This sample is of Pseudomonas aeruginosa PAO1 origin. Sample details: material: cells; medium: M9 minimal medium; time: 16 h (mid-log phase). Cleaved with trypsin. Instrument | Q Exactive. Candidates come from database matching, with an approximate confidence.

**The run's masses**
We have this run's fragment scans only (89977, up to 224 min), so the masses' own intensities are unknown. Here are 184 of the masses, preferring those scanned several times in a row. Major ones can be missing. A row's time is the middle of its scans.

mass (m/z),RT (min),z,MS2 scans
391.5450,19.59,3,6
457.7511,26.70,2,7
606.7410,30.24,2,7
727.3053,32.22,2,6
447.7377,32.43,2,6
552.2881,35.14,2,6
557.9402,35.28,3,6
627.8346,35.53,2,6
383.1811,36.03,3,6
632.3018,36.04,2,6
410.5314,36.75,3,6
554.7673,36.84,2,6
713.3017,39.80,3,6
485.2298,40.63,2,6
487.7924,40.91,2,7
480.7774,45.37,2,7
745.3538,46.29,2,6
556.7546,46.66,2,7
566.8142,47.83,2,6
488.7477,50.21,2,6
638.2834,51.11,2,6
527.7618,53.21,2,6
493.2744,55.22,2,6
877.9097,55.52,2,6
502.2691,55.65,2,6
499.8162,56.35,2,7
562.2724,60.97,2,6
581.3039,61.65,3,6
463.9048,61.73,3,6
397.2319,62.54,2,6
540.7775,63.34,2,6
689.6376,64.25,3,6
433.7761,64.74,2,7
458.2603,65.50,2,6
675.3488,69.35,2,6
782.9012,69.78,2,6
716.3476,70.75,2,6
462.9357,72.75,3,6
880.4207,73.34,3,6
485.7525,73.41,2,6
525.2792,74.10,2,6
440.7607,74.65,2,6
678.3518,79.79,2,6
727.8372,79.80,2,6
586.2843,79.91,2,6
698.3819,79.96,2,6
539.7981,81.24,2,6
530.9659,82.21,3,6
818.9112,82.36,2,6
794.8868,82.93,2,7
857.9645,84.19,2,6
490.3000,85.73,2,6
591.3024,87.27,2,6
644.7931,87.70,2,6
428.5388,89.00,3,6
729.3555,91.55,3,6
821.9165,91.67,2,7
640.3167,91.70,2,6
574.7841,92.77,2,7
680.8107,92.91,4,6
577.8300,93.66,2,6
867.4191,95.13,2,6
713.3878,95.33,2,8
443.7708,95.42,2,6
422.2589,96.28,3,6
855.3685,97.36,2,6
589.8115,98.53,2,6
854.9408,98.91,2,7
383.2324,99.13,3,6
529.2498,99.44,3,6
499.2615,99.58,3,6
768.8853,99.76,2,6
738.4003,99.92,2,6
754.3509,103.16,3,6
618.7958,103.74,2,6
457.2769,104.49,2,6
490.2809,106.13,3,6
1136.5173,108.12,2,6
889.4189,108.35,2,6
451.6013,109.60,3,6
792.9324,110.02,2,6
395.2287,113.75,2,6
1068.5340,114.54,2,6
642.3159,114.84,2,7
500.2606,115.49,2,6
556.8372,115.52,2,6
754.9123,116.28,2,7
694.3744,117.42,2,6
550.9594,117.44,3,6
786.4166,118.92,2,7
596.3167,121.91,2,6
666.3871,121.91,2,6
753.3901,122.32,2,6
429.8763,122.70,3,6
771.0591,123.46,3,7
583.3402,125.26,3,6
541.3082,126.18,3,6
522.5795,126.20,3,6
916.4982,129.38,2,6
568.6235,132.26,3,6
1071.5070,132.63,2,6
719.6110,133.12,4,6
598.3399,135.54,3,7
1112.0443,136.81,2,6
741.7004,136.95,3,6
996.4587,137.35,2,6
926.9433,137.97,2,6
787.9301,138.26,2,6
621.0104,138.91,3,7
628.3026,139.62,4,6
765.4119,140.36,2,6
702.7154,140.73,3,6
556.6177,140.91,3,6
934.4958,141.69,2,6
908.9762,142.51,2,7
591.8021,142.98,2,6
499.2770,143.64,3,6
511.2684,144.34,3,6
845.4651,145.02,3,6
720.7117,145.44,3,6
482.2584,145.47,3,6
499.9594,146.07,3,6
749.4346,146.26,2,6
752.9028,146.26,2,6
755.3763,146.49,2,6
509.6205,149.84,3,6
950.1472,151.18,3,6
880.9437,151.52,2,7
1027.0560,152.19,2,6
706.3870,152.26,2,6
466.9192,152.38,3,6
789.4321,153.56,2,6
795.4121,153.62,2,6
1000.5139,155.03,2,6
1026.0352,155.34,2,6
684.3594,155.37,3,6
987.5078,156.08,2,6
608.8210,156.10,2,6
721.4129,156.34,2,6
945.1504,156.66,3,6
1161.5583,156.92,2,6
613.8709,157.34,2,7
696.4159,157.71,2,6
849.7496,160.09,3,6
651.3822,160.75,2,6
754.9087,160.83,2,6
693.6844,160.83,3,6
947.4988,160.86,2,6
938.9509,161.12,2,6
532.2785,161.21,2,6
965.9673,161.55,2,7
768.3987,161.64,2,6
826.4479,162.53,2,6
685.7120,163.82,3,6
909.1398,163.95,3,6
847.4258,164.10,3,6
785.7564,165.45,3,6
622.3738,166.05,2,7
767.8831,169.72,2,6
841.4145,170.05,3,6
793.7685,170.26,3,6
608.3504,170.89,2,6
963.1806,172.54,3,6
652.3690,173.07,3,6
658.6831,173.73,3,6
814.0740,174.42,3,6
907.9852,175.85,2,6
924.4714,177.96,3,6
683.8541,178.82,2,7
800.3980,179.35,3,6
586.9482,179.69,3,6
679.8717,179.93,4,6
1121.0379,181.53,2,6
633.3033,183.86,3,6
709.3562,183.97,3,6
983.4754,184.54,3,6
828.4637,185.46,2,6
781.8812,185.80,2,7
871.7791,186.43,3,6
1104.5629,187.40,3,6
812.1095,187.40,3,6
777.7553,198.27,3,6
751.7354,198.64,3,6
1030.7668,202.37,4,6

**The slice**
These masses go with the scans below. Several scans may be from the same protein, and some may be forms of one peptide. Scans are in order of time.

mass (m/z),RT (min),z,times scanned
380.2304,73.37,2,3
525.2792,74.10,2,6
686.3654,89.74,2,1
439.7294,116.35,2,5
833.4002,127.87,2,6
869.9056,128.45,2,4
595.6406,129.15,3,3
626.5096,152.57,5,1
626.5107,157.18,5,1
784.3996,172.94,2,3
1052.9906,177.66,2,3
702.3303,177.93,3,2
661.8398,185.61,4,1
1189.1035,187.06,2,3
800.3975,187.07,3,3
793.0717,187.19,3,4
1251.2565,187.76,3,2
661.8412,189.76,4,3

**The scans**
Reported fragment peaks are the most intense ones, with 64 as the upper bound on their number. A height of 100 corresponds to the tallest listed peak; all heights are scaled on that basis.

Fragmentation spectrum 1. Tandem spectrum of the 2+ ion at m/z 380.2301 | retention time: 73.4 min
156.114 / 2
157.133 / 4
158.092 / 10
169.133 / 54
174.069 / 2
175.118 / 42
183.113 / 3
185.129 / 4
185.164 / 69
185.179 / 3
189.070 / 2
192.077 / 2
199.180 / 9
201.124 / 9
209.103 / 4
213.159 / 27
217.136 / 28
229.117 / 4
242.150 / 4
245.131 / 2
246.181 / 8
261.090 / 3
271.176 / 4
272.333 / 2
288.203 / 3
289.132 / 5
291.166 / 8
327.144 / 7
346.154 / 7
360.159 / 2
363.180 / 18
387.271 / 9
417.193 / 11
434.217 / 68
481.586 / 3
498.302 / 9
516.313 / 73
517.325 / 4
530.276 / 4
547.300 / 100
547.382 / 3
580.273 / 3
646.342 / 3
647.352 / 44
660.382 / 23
Ions assigned: int IA-CO 157.13, y1-NH3 158.09, y1 175.12, int IA 185.13, a2 185.16, int GM 189.07, b2 213.16, int IAG 242.15, y2-NH3 289.13, y3-NH3 346.15, y3 363.18, y4-NH3 417.19, y4 434.22, y5-NH3 530.28, y5 547.30, y6 660.38
Shortlist: {"VLIAGMR": "99%"}

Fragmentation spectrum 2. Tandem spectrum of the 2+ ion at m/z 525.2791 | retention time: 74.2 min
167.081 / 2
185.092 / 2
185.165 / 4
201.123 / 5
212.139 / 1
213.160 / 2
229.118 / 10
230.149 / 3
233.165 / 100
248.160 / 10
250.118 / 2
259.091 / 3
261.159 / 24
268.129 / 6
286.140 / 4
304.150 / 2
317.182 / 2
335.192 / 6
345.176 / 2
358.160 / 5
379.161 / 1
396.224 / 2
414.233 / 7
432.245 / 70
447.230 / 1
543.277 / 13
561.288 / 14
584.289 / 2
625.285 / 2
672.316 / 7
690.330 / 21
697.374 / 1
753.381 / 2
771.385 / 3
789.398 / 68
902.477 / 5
Ions assigned: int PS-H2O 167.08, int PS 185.09, int IV-CO 185.17, int VE-CO 201.12, int IV 213.16, int VE 229.12, y2-H2O 230.15, a2 233.17, y2 248.16, int EE 259.09, b2 261.16, int PST-H2O 268.13, int PST 286.14, y3-H2O 317.18, y3 335.19, int VEE 358.16, y4-H2O 414.23, y4 432.25, y5-H2O 543.28, y5 561.29, y6-H2O 672.32, y6 690.33, y7-H2O 771.39, y7 789.40, y8 902.48
Shortlist: {"FIVEEPSTK": "99%"}

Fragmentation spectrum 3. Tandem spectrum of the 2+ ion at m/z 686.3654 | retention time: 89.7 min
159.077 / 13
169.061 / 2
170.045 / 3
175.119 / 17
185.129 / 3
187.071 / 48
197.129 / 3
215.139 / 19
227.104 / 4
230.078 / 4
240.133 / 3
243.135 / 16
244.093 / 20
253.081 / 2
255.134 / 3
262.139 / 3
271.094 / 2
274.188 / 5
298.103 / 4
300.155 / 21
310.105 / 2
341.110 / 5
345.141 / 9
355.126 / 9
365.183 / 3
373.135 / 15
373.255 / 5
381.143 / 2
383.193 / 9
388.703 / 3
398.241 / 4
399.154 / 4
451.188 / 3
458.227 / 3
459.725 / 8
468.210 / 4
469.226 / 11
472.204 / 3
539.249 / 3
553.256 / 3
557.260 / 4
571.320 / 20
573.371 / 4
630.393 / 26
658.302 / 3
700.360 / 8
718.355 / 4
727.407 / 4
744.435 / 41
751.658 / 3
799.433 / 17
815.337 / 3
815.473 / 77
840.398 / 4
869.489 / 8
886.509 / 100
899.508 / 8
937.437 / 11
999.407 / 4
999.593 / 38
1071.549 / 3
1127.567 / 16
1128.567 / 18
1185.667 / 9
Ions assigned: a2 159.08, b2-H2O 169.06, y1 175.12, int LA 185.13, b2 187.07, int EL-CO 215.14, int EL 243.14, b3 244.09, y2 274.19, int GEL 300.16, a4 345.14, b4-H2O 355.13, b4 373.14, y3 373.26, b5-H2O 468.21, b6-H2O 539.25, b6 557.26, y5 573.37, y6 630.39, y7-NH3 727.41, y7 744.44, y8 815.47, y9-NH3 869.49, y9 886.51, y10 999.59, y12 1185.67
Shortlist: {"GEGELAANGSLVVR": "99%"}

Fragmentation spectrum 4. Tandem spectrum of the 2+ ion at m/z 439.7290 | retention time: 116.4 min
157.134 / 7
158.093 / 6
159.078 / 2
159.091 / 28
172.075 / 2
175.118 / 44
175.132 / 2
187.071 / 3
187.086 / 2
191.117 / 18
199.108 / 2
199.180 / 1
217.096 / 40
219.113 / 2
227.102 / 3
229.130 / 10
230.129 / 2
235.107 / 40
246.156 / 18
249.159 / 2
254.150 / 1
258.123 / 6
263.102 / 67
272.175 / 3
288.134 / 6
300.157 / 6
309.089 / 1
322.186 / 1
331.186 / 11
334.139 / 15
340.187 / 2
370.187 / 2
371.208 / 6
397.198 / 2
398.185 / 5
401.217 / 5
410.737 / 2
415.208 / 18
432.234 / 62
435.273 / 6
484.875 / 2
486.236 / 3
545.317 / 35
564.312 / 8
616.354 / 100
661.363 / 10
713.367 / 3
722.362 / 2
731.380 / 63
Ions assigned: y1-NH3 158.09, int DA-CO 159.08, imm. W 159.09, y1 175.12, int DA 187.07, y2-NH3 229.13, int WA-CO 230.13, a2 235.11, y2 246.16, int WA 258.12, b2 263.10, b3 334.14, int ALW 371.21, y3-NH3 415.21, y3 432.23, int DALW 486.24, y4 545.32, y5 616.35, y6-H2O 713.37, y6 731.38
Shortlist: {"FDALWAR": "99%"}

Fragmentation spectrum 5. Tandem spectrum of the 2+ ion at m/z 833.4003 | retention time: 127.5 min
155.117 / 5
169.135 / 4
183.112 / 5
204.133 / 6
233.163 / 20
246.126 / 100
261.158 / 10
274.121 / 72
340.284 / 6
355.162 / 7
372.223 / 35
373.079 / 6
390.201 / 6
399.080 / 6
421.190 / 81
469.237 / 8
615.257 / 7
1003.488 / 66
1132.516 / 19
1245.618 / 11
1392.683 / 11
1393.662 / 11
Ions assigned: y2 204.13, int LF-CO 233.16, a2 246.13, int LF 261.16, b2 274.12, int PEQ 355.16, y4 372.22, int FIE 390.20, b3 421.19, y5-NH3 469.24, y9 1003.49, y10 1132.52, y11 1245.62, y12 1392.68
Shortlist: {"C(+57.02)LFIEPEQYNPAGK": "90%"}

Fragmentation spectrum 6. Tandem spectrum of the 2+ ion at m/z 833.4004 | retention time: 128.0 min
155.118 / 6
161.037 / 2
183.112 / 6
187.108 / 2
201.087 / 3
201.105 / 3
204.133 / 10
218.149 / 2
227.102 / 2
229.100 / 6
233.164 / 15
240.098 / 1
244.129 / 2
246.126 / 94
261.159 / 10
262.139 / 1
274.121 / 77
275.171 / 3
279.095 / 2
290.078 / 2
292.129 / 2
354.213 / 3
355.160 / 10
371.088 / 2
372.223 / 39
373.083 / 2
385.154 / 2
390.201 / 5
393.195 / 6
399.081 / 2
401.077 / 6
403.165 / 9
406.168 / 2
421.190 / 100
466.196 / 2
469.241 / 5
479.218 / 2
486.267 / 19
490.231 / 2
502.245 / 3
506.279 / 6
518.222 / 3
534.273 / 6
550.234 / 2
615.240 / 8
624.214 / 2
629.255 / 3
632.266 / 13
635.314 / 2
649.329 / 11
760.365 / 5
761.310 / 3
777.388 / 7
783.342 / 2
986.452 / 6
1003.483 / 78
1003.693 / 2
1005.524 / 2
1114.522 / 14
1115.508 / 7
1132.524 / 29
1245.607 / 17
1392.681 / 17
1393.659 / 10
Same precursor as scan 5. Recurring here: scan 5's b2, b3, y2, y4, y9, y10, y11 and y12.
Ions assigned: y2-NH3 187.11, y2 204.13, int EP 227.10, int LF-CO 233.16, a2 246.13, int LF 261.16, b2 274.12, y3 275.17, int QY 292.13, y4-H2O 354.21, int PEQ 355.16, y4 372.22, int FIE 390.20, a3 393.20, b3 421.19, y5-NH3 469.24, y5 486.27, y9(2+) 502.25, a4 506.28, int PEQY 518.22, b4 534.27, int PEQYN 632.27, y6 649.33, b6 760.37, y7 777.39, y9-NH3 986.45, y9 1003.48, y10-H2O 1114.52, y10-NH3 1115.51, y10 1132.52, y11 1245.61, y12 1392.68
Shortlist: {"C(+57.02)LFIEPEQYNPAGK": "99%"}

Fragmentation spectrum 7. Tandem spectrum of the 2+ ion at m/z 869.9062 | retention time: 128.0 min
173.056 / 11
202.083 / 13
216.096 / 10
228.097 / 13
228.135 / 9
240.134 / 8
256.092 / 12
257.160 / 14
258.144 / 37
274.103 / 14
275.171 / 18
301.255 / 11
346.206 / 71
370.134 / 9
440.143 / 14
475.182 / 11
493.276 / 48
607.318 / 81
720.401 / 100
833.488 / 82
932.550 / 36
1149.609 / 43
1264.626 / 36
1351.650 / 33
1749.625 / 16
Ions assigned: b2 173.06, int NS 202.08, int TN 216.10, int LN 228.14, b3-H2O 256.09, y2-H2O 257.16, y2-NH3 258.14, b3 274.10, y2 275.17, y3 346.21, b4-H2O 370.13, b5 475.18, y4 493.28, y5 607.32, y6 720.40, y7 833.49, y8 932.55, y10 1149.61, y11 1264.63, y12 1351.65
Shortlist: {"DGTNSDGC(+57.02)VILNFAQK": "99%"}

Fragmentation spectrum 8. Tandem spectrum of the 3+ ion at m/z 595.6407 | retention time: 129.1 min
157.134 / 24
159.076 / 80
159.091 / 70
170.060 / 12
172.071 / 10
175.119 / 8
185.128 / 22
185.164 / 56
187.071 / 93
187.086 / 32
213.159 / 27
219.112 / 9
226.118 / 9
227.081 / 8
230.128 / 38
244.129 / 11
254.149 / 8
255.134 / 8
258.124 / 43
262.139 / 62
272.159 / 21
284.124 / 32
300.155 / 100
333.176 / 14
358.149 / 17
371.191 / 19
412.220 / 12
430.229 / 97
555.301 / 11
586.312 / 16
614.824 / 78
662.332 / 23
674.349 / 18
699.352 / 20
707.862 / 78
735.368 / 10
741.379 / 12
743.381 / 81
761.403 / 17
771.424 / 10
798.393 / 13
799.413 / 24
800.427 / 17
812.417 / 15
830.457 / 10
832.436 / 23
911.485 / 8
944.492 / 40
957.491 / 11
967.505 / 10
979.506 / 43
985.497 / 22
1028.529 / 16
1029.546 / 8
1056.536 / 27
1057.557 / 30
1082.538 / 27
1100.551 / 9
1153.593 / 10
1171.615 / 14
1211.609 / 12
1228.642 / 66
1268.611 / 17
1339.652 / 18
Ions assigned: int AI-CO 157.13, a2 159.08, imm. W 159.09, int GN 172.07, int AI 185.13, b2 187.07, int AW-CO 230.13, y2-H2O 244.13, int AW 258.12, y2 262.14, a3 272.16, int PAD 284.12, b3 300.16, y3 333.18, int WGN 358.15, b4 371.19, y4-H2O 412.22, y4 430.23, y10(2+) 586.31, y11(2+) 614.82, y6 674.35, y12-NH3(2+) 699.35, y12(2+) 707.86, y13(2+) 743.38, y7 830.46, y8 944.49, y10 1171.62, y11-NH3 1211.61, y11 1228.64
Shortlist: {"DAIAWGNINRPFPADK": "99%"}

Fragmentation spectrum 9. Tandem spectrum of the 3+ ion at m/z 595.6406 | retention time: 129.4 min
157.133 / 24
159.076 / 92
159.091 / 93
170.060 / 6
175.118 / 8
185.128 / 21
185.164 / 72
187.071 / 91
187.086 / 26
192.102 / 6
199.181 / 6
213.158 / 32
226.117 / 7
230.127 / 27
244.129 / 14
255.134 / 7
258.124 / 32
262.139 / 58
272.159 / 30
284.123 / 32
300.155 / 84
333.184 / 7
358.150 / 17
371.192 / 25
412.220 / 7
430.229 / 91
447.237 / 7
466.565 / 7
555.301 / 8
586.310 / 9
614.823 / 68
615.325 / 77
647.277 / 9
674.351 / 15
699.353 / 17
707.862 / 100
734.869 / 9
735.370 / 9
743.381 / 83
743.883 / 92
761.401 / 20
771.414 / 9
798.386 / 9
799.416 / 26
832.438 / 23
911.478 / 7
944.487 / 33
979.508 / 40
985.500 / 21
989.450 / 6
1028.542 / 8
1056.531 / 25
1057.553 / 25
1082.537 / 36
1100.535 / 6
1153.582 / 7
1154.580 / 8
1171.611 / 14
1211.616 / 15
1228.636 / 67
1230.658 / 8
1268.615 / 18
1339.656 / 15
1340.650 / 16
The same precursor as scan 8 and at about the same time. The peaks in common include that scan's y6, y8, y10, y10(2+), y11, y11(2+), y12(2+) and y13(2+).
Ions assigned: int AI-CO 157.13, a2 159.08, imm. W 159.09, int AI 185.13, b2 187.07, int AW-CO 230.13, y2-H2O 244.13, int AW 258.12, y2 262.14, a3 272.16, int PAD 284.12, b3 300.16, int WGN 358.15, b4 371.19, y4-H2O 412.22, y4 430.23, y10(2+) 586.31, y11(2+) 614.82, y11(2+) isotope 615.33, y6 674.35, y12-NH3(2+) 699.35, y12(2+) 707.86, y13-NH3(2+) 734.87, y13-NH3(2+) isotope 735.37, y13(2+) 743.38, y13(2+) isotope 743.88, y8 944.49, y10 1171.61, y11-NH3 1211.62, y11 1228.64
Shortlist: {"DAIAWGNINRPFPADK": "99%"}

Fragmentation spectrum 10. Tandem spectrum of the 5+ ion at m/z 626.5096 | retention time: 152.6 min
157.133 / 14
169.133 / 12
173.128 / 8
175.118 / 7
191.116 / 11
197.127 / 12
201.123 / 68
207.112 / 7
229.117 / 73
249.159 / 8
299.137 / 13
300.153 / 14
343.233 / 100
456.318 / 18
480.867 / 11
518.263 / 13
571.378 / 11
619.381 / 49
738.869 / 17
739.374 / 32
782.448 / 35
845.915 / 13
Ions assigned: int PV-CO 169.13, int PV 197.13, a2 201.12, b2 229.12, b3 300.15, y3 343.23, y4 456.32, y5 619.38, y6 782.45
Shortlist: {"VEAFNNAQDHFVSHVHVGSAEAYYLPVK": "60%"}

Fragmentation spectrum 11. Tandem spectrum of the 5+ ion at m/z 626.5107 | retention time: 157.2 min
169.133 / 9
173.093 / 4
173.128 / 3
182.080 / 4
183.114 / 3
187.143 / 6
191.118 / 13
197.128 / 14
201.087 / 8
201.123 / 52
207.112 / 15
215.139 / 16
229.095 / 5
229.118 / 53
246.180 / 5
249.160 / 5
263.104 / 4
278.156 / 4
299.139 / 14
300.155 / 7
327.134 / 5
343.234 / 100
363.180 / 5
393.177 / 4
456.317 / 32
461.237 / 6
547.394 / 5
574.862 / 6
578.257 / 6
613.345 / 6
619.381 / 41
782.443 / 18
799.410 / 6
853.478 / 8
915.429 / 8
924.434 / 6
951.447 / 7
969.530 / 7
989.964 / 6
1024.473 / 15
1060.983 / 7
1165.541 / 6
Ions assigned: int PV-CO 169.13, int EA-CO 173.09, int PV 197.13, int EA 201.09, a2 201.12, b2 229.12, y2 246.18, int YY-CO 299.14, b3 300.16, int YY 327.13, y3 343.23, y4 456.32, y5 619.38, y6 782.44, y7 853.48, b22-NH3(2+) 1165.54
Shortlist: {"VEAFNNAQDHFVSHVHVGSAEAYYLPVK": "90%"}

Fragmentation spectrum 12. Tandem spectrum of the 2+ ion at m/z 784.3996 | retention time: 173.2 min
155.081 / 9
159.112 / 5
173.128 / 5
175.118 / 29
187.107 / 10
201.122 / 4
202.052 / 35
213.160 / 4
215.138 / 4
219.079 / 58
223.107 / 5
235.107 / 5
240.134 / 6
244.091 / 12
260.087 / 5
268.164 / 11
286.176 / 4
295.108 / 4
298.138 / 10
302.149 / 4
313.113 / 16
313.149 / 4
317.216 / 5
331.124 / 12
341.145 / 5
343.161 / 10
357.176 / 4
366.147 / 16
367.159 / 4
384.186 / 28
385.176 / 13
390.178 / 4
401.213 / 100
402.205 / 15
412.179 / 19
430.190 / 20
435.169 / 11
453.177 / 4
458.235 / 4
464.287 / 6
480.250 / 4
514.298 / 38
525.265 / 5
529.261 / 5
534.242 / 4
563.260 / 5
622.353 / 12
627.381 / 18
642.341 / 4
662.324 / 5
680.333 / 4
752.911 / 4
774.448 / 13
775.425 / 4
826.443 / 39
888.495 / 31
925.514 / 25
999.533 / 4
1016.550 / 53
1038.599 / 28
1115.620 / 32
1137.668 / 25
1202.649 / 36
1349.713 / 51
Ions assigned: b2-CH4SO 155.08, int SV-CO 159.11, y1 175.12, int SV 187.11, b2 219.08, int FS 235.11, int M(+15.99)F 295.11, b3-CH4SO 302.15, b3 366.15, y3-NH3 384.19, int QNF 390.18, y3 401.21, b4-H2O 435.17, b4 453.18, y4 514.30, y5 627.38, y6 774.45, y7 888.50, y8 1016.55, y9 1115.62, y10 1202.65, y11 1349.71
Shortlist: {"AM(+15.99)FSVQNFLLPER": "99%"}
Likely also present: AGDSVVLVGFGTFAVK (2+), giving b3 244.09, y3 317.22, b4 331.12, b5 430.19, y4 464.29, b6 529.26, y6 622.35, b7 642.34, y8 826.44, y9 925.51, y10 1038.60, y11 1137.67

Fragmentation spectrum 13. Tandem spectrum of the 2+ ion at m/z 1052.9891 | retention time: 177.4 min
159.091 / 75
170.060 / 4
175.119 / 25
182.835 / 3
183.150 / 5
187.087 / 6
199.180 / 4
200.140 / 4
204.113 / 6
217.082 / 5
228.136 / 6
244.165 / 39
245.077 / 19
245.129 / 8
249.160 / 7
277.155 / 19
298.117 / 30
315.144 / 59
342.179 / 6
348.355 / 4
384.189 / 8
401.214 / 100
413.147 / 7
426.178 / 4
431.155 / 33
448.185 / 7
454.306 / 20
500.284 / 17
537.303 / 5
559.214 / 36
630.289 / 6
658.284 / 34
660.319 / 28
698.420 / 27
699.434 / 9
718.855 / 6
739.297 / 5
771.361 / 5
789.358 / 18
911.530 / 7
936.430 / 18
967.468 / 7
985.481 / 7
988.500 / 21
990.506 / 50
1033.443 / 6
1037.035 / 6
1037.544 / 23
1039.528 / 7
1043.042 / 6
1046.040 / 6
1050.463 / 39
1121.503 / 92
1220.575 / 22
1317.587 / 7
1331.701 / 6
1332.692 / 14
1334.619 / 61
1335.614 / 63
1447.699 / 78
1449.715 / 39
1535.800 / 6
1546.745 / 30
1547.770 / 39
Ions assigned: imm. W 159.09, y1 175.12, int QV-CO 200.14, a2 217.08, int QV 228.14, b2 245.08, int WQ 315.14, y3-NH3 384.19, y3 401.21, b3-H2O 413.15, b3 431.16, y4 500.28, b4 559.21, a5 630.29, b5 658.28, y5 660.32, b6 771.36, y6 789.36, y7 936.43, b8-NH3 967.47, y8-NH3 1033.44, y8 1050.46, y9 1121.50, y10 1220.58, y11-NH3 1317.59, y11 1334.62, y11 isotope 1335.61, y12 1447.70
Shortlist: {"DEWQVLNVANFEC(+57.02)VPER": "99%"}

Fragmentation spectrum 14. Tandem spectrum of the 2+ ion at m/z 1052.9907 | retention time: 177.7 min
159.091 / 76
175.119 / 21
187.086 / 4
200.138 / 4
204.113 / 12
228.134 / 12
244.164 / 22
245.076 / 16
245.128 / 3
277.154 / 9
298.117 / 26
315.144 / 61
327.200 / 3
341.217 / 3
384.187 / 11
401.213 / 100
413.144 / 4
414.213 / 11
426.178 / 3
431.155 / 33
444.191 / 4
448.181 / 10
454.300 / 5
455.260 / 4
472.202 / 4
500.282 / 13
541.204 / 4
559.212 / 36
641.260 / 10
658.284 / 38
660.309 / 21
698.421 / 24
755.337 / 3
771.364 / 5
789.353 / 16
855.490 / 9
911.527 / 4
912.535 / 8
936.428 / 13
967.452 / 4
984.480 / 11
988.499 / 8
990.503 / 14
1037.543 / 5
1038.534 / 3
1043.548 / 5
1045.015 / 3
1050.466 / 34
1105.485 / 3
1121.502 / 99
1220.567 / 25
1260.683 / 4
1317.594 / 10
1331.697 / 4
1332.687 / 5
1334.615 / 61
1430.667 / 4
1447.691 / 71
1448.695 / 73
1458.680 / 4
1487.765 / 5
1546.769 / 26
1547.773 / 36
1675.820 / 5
The same precursor as scan 13 and at about the same time. Recurring here: scan 13's y5, y6, y7, y8, y9, y10, y11 and y12.
Ions assigned: imm. W 159.09, y1 175.12, int QV-CO 200.14, int QV 228.13, b2 245.08, int WQ 315.14, int VLN 327.20, int QVL 341.22, y3-NH3 384.19, y3 401.21, b3-H2O 413.14, int WQV 414.21, b3 431.16, int QVLN 455.26, y4 500.28, b4-H2O 541.20, b4 559.21, b5-NH3 641.26, b5 658.28, y5 660.31, b6 771.36, y6 789.35, y7 936.43, b8-NH3 967.45, b8 984.48, y8 1050.47, y9 1121.50, y10 1220.57, y11-NH3 1317.59, y11 1334.62, y12-NH3 1430.67, y12 1447.69, y12 isotope 1448.70, y13 1546.77, y13 isotope 1547.77
Shortlist: {"DEWQVLNVANFEC(+57.02)VPER": "99%"}

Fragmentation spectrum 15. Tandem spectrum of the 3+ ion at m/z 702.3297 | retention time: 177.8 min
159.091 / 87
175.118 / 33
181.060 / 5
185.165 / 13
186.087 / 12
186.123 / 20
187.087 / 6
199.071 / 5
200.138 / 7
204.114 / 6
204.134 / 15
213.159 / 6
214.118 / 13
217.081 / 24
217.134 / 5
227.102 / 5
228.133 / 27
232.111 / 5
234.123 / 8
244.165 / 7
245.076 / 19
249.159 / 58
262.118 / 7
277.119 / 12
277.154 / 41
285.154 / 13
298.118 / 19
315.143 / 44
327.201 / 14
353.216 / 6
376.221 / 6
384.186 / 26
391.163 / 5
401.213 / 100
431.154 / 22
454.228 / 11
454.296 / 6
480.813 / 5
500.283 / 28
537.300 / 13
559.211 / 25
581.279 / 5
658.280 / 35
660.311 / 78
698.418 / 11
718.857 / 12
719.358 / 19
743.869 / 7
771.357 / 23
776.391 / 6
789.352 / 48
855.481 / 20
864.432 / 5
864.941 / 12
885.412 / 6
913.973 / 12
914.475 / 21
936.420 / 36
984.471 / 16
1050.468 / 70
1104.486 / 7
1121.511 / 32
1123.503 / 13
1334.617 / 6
The same neutral mass as scan 14, at another charge and at about the same time. Recurring here: scan 14's y3, y4, y5, y6, y7, y8, y9 and y11.
Ions assigned: imm. W 159.09, y1 175.12, int VL-CO 185.17, int AN 186.09, int NV-CO 186.12, int QV-CO 200.14, int VL 213.16, int NV 214.12, a2 217.08, int PE 227.10, int QV 228.13, int NF-CO 234.12, b2 245.08, int NF 262.12, int FE 277.12, int NVA 285.15, int WQ 315.14, int VLN 327.20, y3-NH3 384.19, y3 401.21, b3 431.15, y4 500.28, b4 559.21, b5 658.28, y5 660.31, b6 771.36, y6 789.35, b7 885.41, y7 936.42, b8 984.47, y8 1050.47, y9-NH3 1104.49, y9 1121.51, y11 1334.62
Shortlist: {"DEWQVLNVANFEC(+57.02)VPER": "99%"}

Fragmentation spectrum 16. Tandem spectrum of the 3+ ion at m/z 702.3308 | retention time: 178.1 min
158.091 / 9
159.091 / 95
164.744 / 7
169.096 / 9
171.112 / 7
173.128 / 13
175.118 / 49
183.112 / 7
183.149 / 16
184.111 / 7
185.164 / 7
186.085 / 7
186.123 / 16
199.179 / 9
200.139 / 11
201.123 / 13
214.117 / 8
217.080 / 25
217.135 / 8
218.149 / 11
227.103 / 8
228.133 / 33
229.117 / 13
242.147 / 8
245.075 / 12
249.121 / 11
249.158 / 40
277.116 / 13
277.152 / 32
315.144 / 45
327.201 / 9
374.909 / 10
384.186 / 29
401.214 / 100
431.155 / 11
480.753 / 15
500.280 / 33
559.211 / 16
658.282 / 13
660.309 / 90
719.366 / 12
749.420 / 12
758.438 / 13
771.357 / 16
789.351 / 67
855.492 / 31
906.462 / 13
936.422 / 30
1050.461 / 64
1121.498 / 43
The same precursor as scan 15 and at about the same time. The peaks in common include scan 15's y1, y3, y4, y5, y6, y7, y8 and y9.
Ions assigned: y1-NH3 158.09, imm. W 159.09, int VA 171.11, y1 175.12, int AN 186.09, int NV-CO 186.12, int QV-CO 200.14, int NV 214.12, a2 217.08, int PE 227.10, int QV 228.13, b2 245.08, int FE-CO 249.12, int FE 277.12, int WQ 315.14, int VLN 327.20, y3-NH3 384.19, y3 401.21, b3 431.16, y4 500.28, b4 559.21, b5 658.28, y5 660.31, b6 771.36, y6 789.35, y7 936.42, y8 1050.46, y9 1121.50
Shortlist: {"DEWQVLNVANFEC(+57.02)VPER": "99%"}

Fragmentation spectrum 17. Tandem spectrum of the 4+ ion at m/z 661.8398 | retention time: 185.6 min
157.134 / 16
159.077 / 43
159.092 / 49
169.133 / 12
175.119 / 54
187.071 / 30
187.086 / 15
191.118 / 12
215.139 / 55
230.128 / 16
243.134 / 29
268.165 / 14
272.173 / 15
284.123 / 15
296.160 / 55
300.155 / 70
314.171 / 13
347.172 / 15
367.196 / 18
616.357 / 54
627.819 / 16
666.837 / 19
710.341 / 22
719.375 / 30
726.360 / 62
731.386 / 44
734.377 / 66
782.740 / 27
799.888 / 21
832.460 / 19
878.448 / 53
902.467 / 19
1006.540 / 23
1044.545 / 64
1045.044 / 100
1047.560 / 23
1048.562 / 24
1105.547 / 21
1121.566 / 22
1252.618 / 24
Compared with scan 8, the neutral mass is about 859.43 Da heavier. The peaks in common include scan 8's b2 and b3. Shifted by that mass, divided by the ion's charge: that scan's y2 to 1121.57 (y9 here), y11(2+) to 1044.55 (y18(2+) here).
Ions assigned: a2 159.08, imm. W 159.09, y1 175.12, b2 187.07, int PAD 284.12, b3 300.16, y5 616.36, y6 731.39, y7 878.45, y15(2+) 902.47, y8 1006.54, y18(2+) 1044.55, y18(2+) isotope 1045.04, y9 1121.57
Shortlist: {"DAIAWGNINRPFPADKFDALWAR": "90%"}

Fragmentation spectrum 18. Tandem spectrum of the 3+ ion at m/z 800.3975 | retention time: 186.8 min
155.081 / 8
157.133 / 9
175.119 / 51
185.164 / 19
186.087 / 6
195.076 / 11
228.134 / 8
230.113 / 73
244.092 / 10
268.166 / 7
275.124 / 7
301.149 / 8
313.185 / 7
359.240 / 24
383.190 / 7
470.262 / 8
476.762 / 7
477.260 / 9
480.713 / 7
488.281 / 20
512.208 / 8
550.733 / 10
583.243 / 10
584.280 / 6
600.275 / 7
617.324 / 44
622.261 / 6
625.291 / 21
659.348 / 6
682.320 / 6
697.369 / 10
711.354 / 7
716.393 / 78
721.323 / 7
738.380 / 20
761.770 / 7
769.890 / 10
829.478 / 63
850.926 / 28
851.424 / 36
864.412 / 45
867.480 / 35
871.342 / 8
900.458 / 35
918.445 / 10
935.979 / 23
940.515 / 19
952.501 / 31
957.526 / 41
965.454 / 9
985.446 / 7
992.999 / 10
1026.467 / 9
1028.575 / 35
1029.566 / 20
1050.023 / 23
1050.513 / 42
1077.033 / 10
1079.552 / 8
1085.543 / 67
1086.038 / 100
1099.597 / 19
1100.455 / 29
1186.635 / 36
Ions assigned: y1 175.12, int AN 186.09, b2 230.11, b3 301.15, int AQL 313.19, y3 359.24, y8-H2O(2+) 470.26, y4 488.28, b5-NH3 512.21, b6-NH3 583.24, b6 600.28, y5 617.32, b7-NH3 682.32, y6 716.39, y7 829.48, y15(2+) 850.93, y15(2+) isotope 851.42, y16(2+) 900.46, y17(2+) 935.98, y8-NH3 940.52, y8 957.53, y18(2+) 993.00, y9 1028.58, y19(2+) 1050.02, y20-NH3(2+) 1077.03, y20(2+) 1085.54, y20(2+) isotope 1086.04, y10 1099.60, b10 1100.46, y11 1186.64
Shortlist: {"TQANNAVYTDISAAQLVEEAIR with a sodium ion in place of a proton (+21.982 Da) (unlocalised)": "90%"}

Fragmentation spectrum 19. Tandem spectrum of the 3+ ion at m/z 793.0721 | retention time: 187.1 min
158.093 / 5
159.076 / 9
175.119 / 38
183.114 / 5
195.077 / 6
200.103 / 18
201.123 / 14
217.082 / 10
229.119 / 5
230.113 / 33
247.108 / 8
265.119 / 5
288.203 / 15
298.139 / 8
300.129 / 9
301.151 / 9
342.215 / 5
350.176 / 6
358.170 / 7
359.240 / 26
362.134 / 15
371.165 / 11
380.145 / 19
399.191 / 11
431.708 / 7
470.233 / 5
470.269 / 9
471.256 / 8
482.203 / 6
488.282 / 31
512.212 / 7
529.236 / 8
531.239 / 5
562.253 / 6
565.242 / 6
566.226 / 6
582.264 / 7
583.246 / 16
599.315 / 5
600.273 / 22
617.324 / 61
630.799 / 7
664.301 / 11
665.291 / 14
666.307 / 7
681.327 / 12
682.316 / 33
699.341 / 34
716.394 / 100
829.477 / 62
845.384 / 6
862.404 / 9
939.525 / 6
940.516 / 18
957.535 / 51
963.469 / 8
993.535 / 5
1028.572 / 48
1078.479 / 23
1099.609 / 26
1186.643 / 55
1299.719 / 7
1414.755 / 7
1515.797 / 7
Relative to scan 18, the neutral mass is about 21.98 Da lighter. Recurring here: that scan's y4, y5, y6, y7, y8, y9, y10 and y11. Shifted by that mass: scan 18's b10 to 1078.48.
Ions assigned: y1-NH3 158.09, int SA 159.08, y1 175.12, int IS-H2O 183.11, int QA 200.10, int IS 201.12, int TD 217.08, int DI 229.12, b2 230.11, int YT-H2O 247.11, int YT 265.12, y2 288.20, int ANN 300.13, b3 301.15, y3-NH3 342.22, int SAAQ 358.17, y3 359.24, int YTD-H2O 362.13, int ANNA 371.17, int YTD 380.15, y4-H2O 470.27, y4-NH3 471.26, y4 488.28, b5-NH3 512.21, b5 529.24, b6-H2O 582.26, b6-NH3 583.25, y5-H2O 599.32, b6 600.27, y5 617.32, b7-H2O 681.33, b7-NH3 682.32, b7 699.34, y6 716.39, y7 829.48, b8-NH3 845.38, b8 862.40, y8-H2O 939.53, y8-NH3 940.52, y8 957.54, y9 1028.57, b10 1078.48, y10 1099.61, y11 1186.64, y12 1299.72, y13 1414.76, y14 1515.80
Shortlist: {"TQANNAVYTDISAAQLVEEAIR": "99%"}

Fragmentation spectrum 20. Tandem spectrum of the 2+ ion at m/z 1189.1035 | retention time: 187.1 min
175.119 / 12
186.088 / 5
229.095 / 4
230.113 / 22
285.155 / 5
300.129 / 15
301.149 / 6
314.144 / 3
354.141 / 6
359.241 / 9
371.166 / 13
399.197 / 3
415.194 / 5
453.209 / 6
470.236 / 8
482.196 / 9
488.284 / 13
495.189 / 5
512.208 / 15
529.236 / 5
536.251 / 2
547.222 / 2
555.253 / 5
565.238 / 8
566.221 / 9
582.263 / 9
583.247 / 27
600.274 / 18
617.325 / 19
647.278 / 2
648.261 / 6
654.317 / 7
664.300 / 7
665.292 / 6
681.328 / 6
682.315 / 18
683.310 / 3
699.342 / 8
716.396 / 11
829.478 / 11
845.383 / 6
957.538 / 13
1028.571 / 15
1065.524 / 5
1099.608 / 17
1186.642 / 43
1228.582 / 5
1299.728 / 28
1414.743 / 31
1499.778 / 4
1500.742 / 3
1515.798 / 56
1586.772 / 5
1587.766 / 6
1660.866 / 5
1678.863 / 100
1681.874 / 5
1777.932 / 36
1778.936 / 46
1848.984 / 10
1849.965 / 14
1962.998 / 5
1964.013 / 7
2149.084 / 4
Same neutral mass as scan 19, in a different charge state and at about the same time. Shared peaks include scan 19's y7, y8, y9, y10, y11, y12, y13 and y14.
Ions assigned: y1 175.12, int AN 186.09, int NN 229.10, b2 230.11, int NAV 285.16, int ANN 300.13, b3 301.15, int QAN 314.14, y3 359.24, int ANNA 371.17, int NNAV 399.20, b4 415.19, y4 488.28, b5-NH3 512.21, b5 529.24, b6-H2O 582.26, b6-NH3 583.25, b6 600.27, y5 617.33, b7-H2O 681.33, b7-NH3 682.32, b7 699.34, y6 716.40, y7 829.48, b8-NH3 845.38, y8 957.54, y9 1028.57, y10 1099.61, y11 1186.64, y12 1299.73, y13 1414.74, y14 1515.80, y15-H2O 1660.87, y15 1678.86, y16 1777.93, y16 isotope 1778.94, y17 1848.98, y18 1963.00, y18 isotope 1964.01
Shortlist: {"TQANNAVYTDISAAQLVEEAIR": "99%"}

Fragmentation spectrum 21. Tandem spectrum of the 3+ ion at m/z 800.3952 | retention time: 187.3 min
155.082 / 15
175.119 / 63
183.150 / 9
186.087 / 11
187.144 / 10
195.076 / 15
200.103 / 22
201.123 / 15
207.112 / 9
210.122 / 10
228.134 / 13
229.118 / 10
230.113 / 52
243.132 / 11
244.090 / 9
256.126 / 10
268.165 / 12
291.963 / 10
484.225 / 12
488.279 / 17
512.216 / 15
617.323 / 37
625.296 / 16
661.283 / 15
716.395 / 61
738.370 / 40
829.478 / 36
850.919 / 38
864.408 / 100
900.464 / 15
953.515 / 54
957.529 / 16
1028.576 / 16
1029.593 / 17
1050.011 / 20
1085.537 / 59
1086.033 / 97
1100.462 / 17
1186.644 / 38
Same precursor as scan 18. Shared peaks include scan 18's y7, y8, y9, y11, y15(2+), y16(2+), y19(2+) and y20(2+).
Ions assigned: y1 175.12, int AN 186.09, int QA 200.10, int IS 201.12, int VE 229.12, b2 230.11, y4 488.28, b5-NH3 512.22, y5 617.32, y6 716.40, y7 829.48, y15(2+) 850.92, y16(2+) 900.46, y8 957.53, y9 1028.58, y19(2+) 1050.01, y20(2+) 1085.54, y20(2+) isotope 1086.03, b10 1100.46, y11 1186.64
Shortlist: {"TQANNAVYTDISAAQLVEEAIR and a sodium ion in place of a proton (+21.982 Da), position not fixed by the fragments": "90%"}

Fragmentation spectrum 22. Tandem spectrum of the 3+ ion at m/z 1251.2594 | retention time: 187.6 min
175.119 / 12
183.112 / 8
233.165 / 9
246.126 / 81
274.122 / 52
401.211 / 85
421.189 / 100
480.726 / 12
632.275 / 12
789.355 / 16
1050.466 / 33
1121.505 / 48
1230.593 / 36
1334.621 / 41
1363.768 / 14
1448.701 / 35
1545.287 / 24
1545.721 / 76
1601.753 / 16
Relative to scan 16, this peptide measures about 1646.79 Da heavier. The peaks in common include scan 16's y1, y3, y6, y8 and y9.
Ions assigned: y1 175.12, a2 246.13, b2 274.12, y3 401.21, b3 421.19, y6 789.36, y8 1050.47, y9 1121.51, y11 1334.62
Shortlist: {"C(+57.02)LFIEPEQYNPAGKDEWQVLNVANFEC(+57.02)VPER": "90%"}

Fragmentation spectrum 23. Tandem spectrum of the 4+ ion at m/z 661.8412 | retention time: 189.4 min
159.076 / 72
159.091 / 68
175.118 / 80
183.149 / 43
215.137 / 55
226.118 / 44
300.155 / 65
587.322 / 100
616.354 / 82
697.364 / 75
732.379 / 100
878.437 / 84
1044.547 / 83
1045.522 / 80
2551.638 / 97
The same precursor as scan 17, but 4 min later. Recurring here: that scan's b3, y1, y5, y7 and y18(2+).
Ions assigned: a2 159.08, imm. W 159.09, y1 175.12, b3 300.16, y5 616.35, y7 878.44, y18(2+) 1044.55
Shortlist: {"DAIAWGNINRPFPADKFDALWAR": "60%"}

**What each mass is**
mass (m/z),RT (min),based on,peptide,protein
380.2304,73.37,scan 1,VLIAGMR,pckA
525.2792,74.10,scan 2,FIVEEPSTK,pckA
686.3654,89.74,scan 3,GEGELAANGSLVVR,pckA
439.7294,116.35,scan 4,FDALWAR,pckA
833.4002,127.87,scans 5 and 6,C(+57.02)LFIEPEQYNPAGK,pckA
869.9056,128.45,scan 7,DGTNSDGC(+57.02)VILNFAQK,pckA
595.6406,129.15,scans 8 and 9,DAIAWGNINRPFPADK,pckA
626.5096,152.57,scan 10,VEAFNNAQDHFVSHVHVGSAEAYYLPVK (uncertain),"pckA, if the peptide is right"
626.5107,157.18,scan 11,VEAFNNAQDHFVSHVHVGSAEAYYLPVK,pckA
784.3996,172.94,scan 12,AM(+15.99)FSVQNFLLPER,pckA
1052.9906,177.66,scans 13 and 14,DEWQVLNVANFEC(+57.02)VPER,pckA
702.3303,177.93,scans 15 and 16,DEWQVLNVANFEC(+57.02)VPER,pckA
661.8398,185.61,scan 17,DAIAWGNINRPFPADKFDALWAR,pckA
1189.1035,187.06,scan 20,TQANNAVYTDISAAQLVEEAIR,pckA
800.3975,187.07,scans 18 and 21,"TQANNAVYTDISAAQLVEEAIR, carrying a sodium ion in place of a proton (+21.982 Da) at an undetermined site",pckA
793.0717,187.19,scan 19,TQANNAVYTDISAAQLVEEAIR,pckA
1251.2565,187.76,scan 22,C(+57.02)LFIEPEQYNPAGKDEWQVLNVANFEC(+57.02)VPER,pckA
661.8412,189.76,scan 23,DAIAWGNINRPFPADKFDALWAR (uncertain),"pckA, if the peptide is right"

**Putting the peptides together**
- Scans 1, 2, 3, 4, 5, 6, 7, 8, 9, 11, 12, 13, 14, 15, 16, 17, 18, 19, 20, 21 and 22: 13 peptides of Phosphoenolpyruvate carboxykinase (ATP) (pckA, Q9HTZ7). These scans cover residues 2-23, 25-38, 51-110, 124-170, 172-178 and 186-198 of its 513 residues. Scans 10 and 23 may belong here too.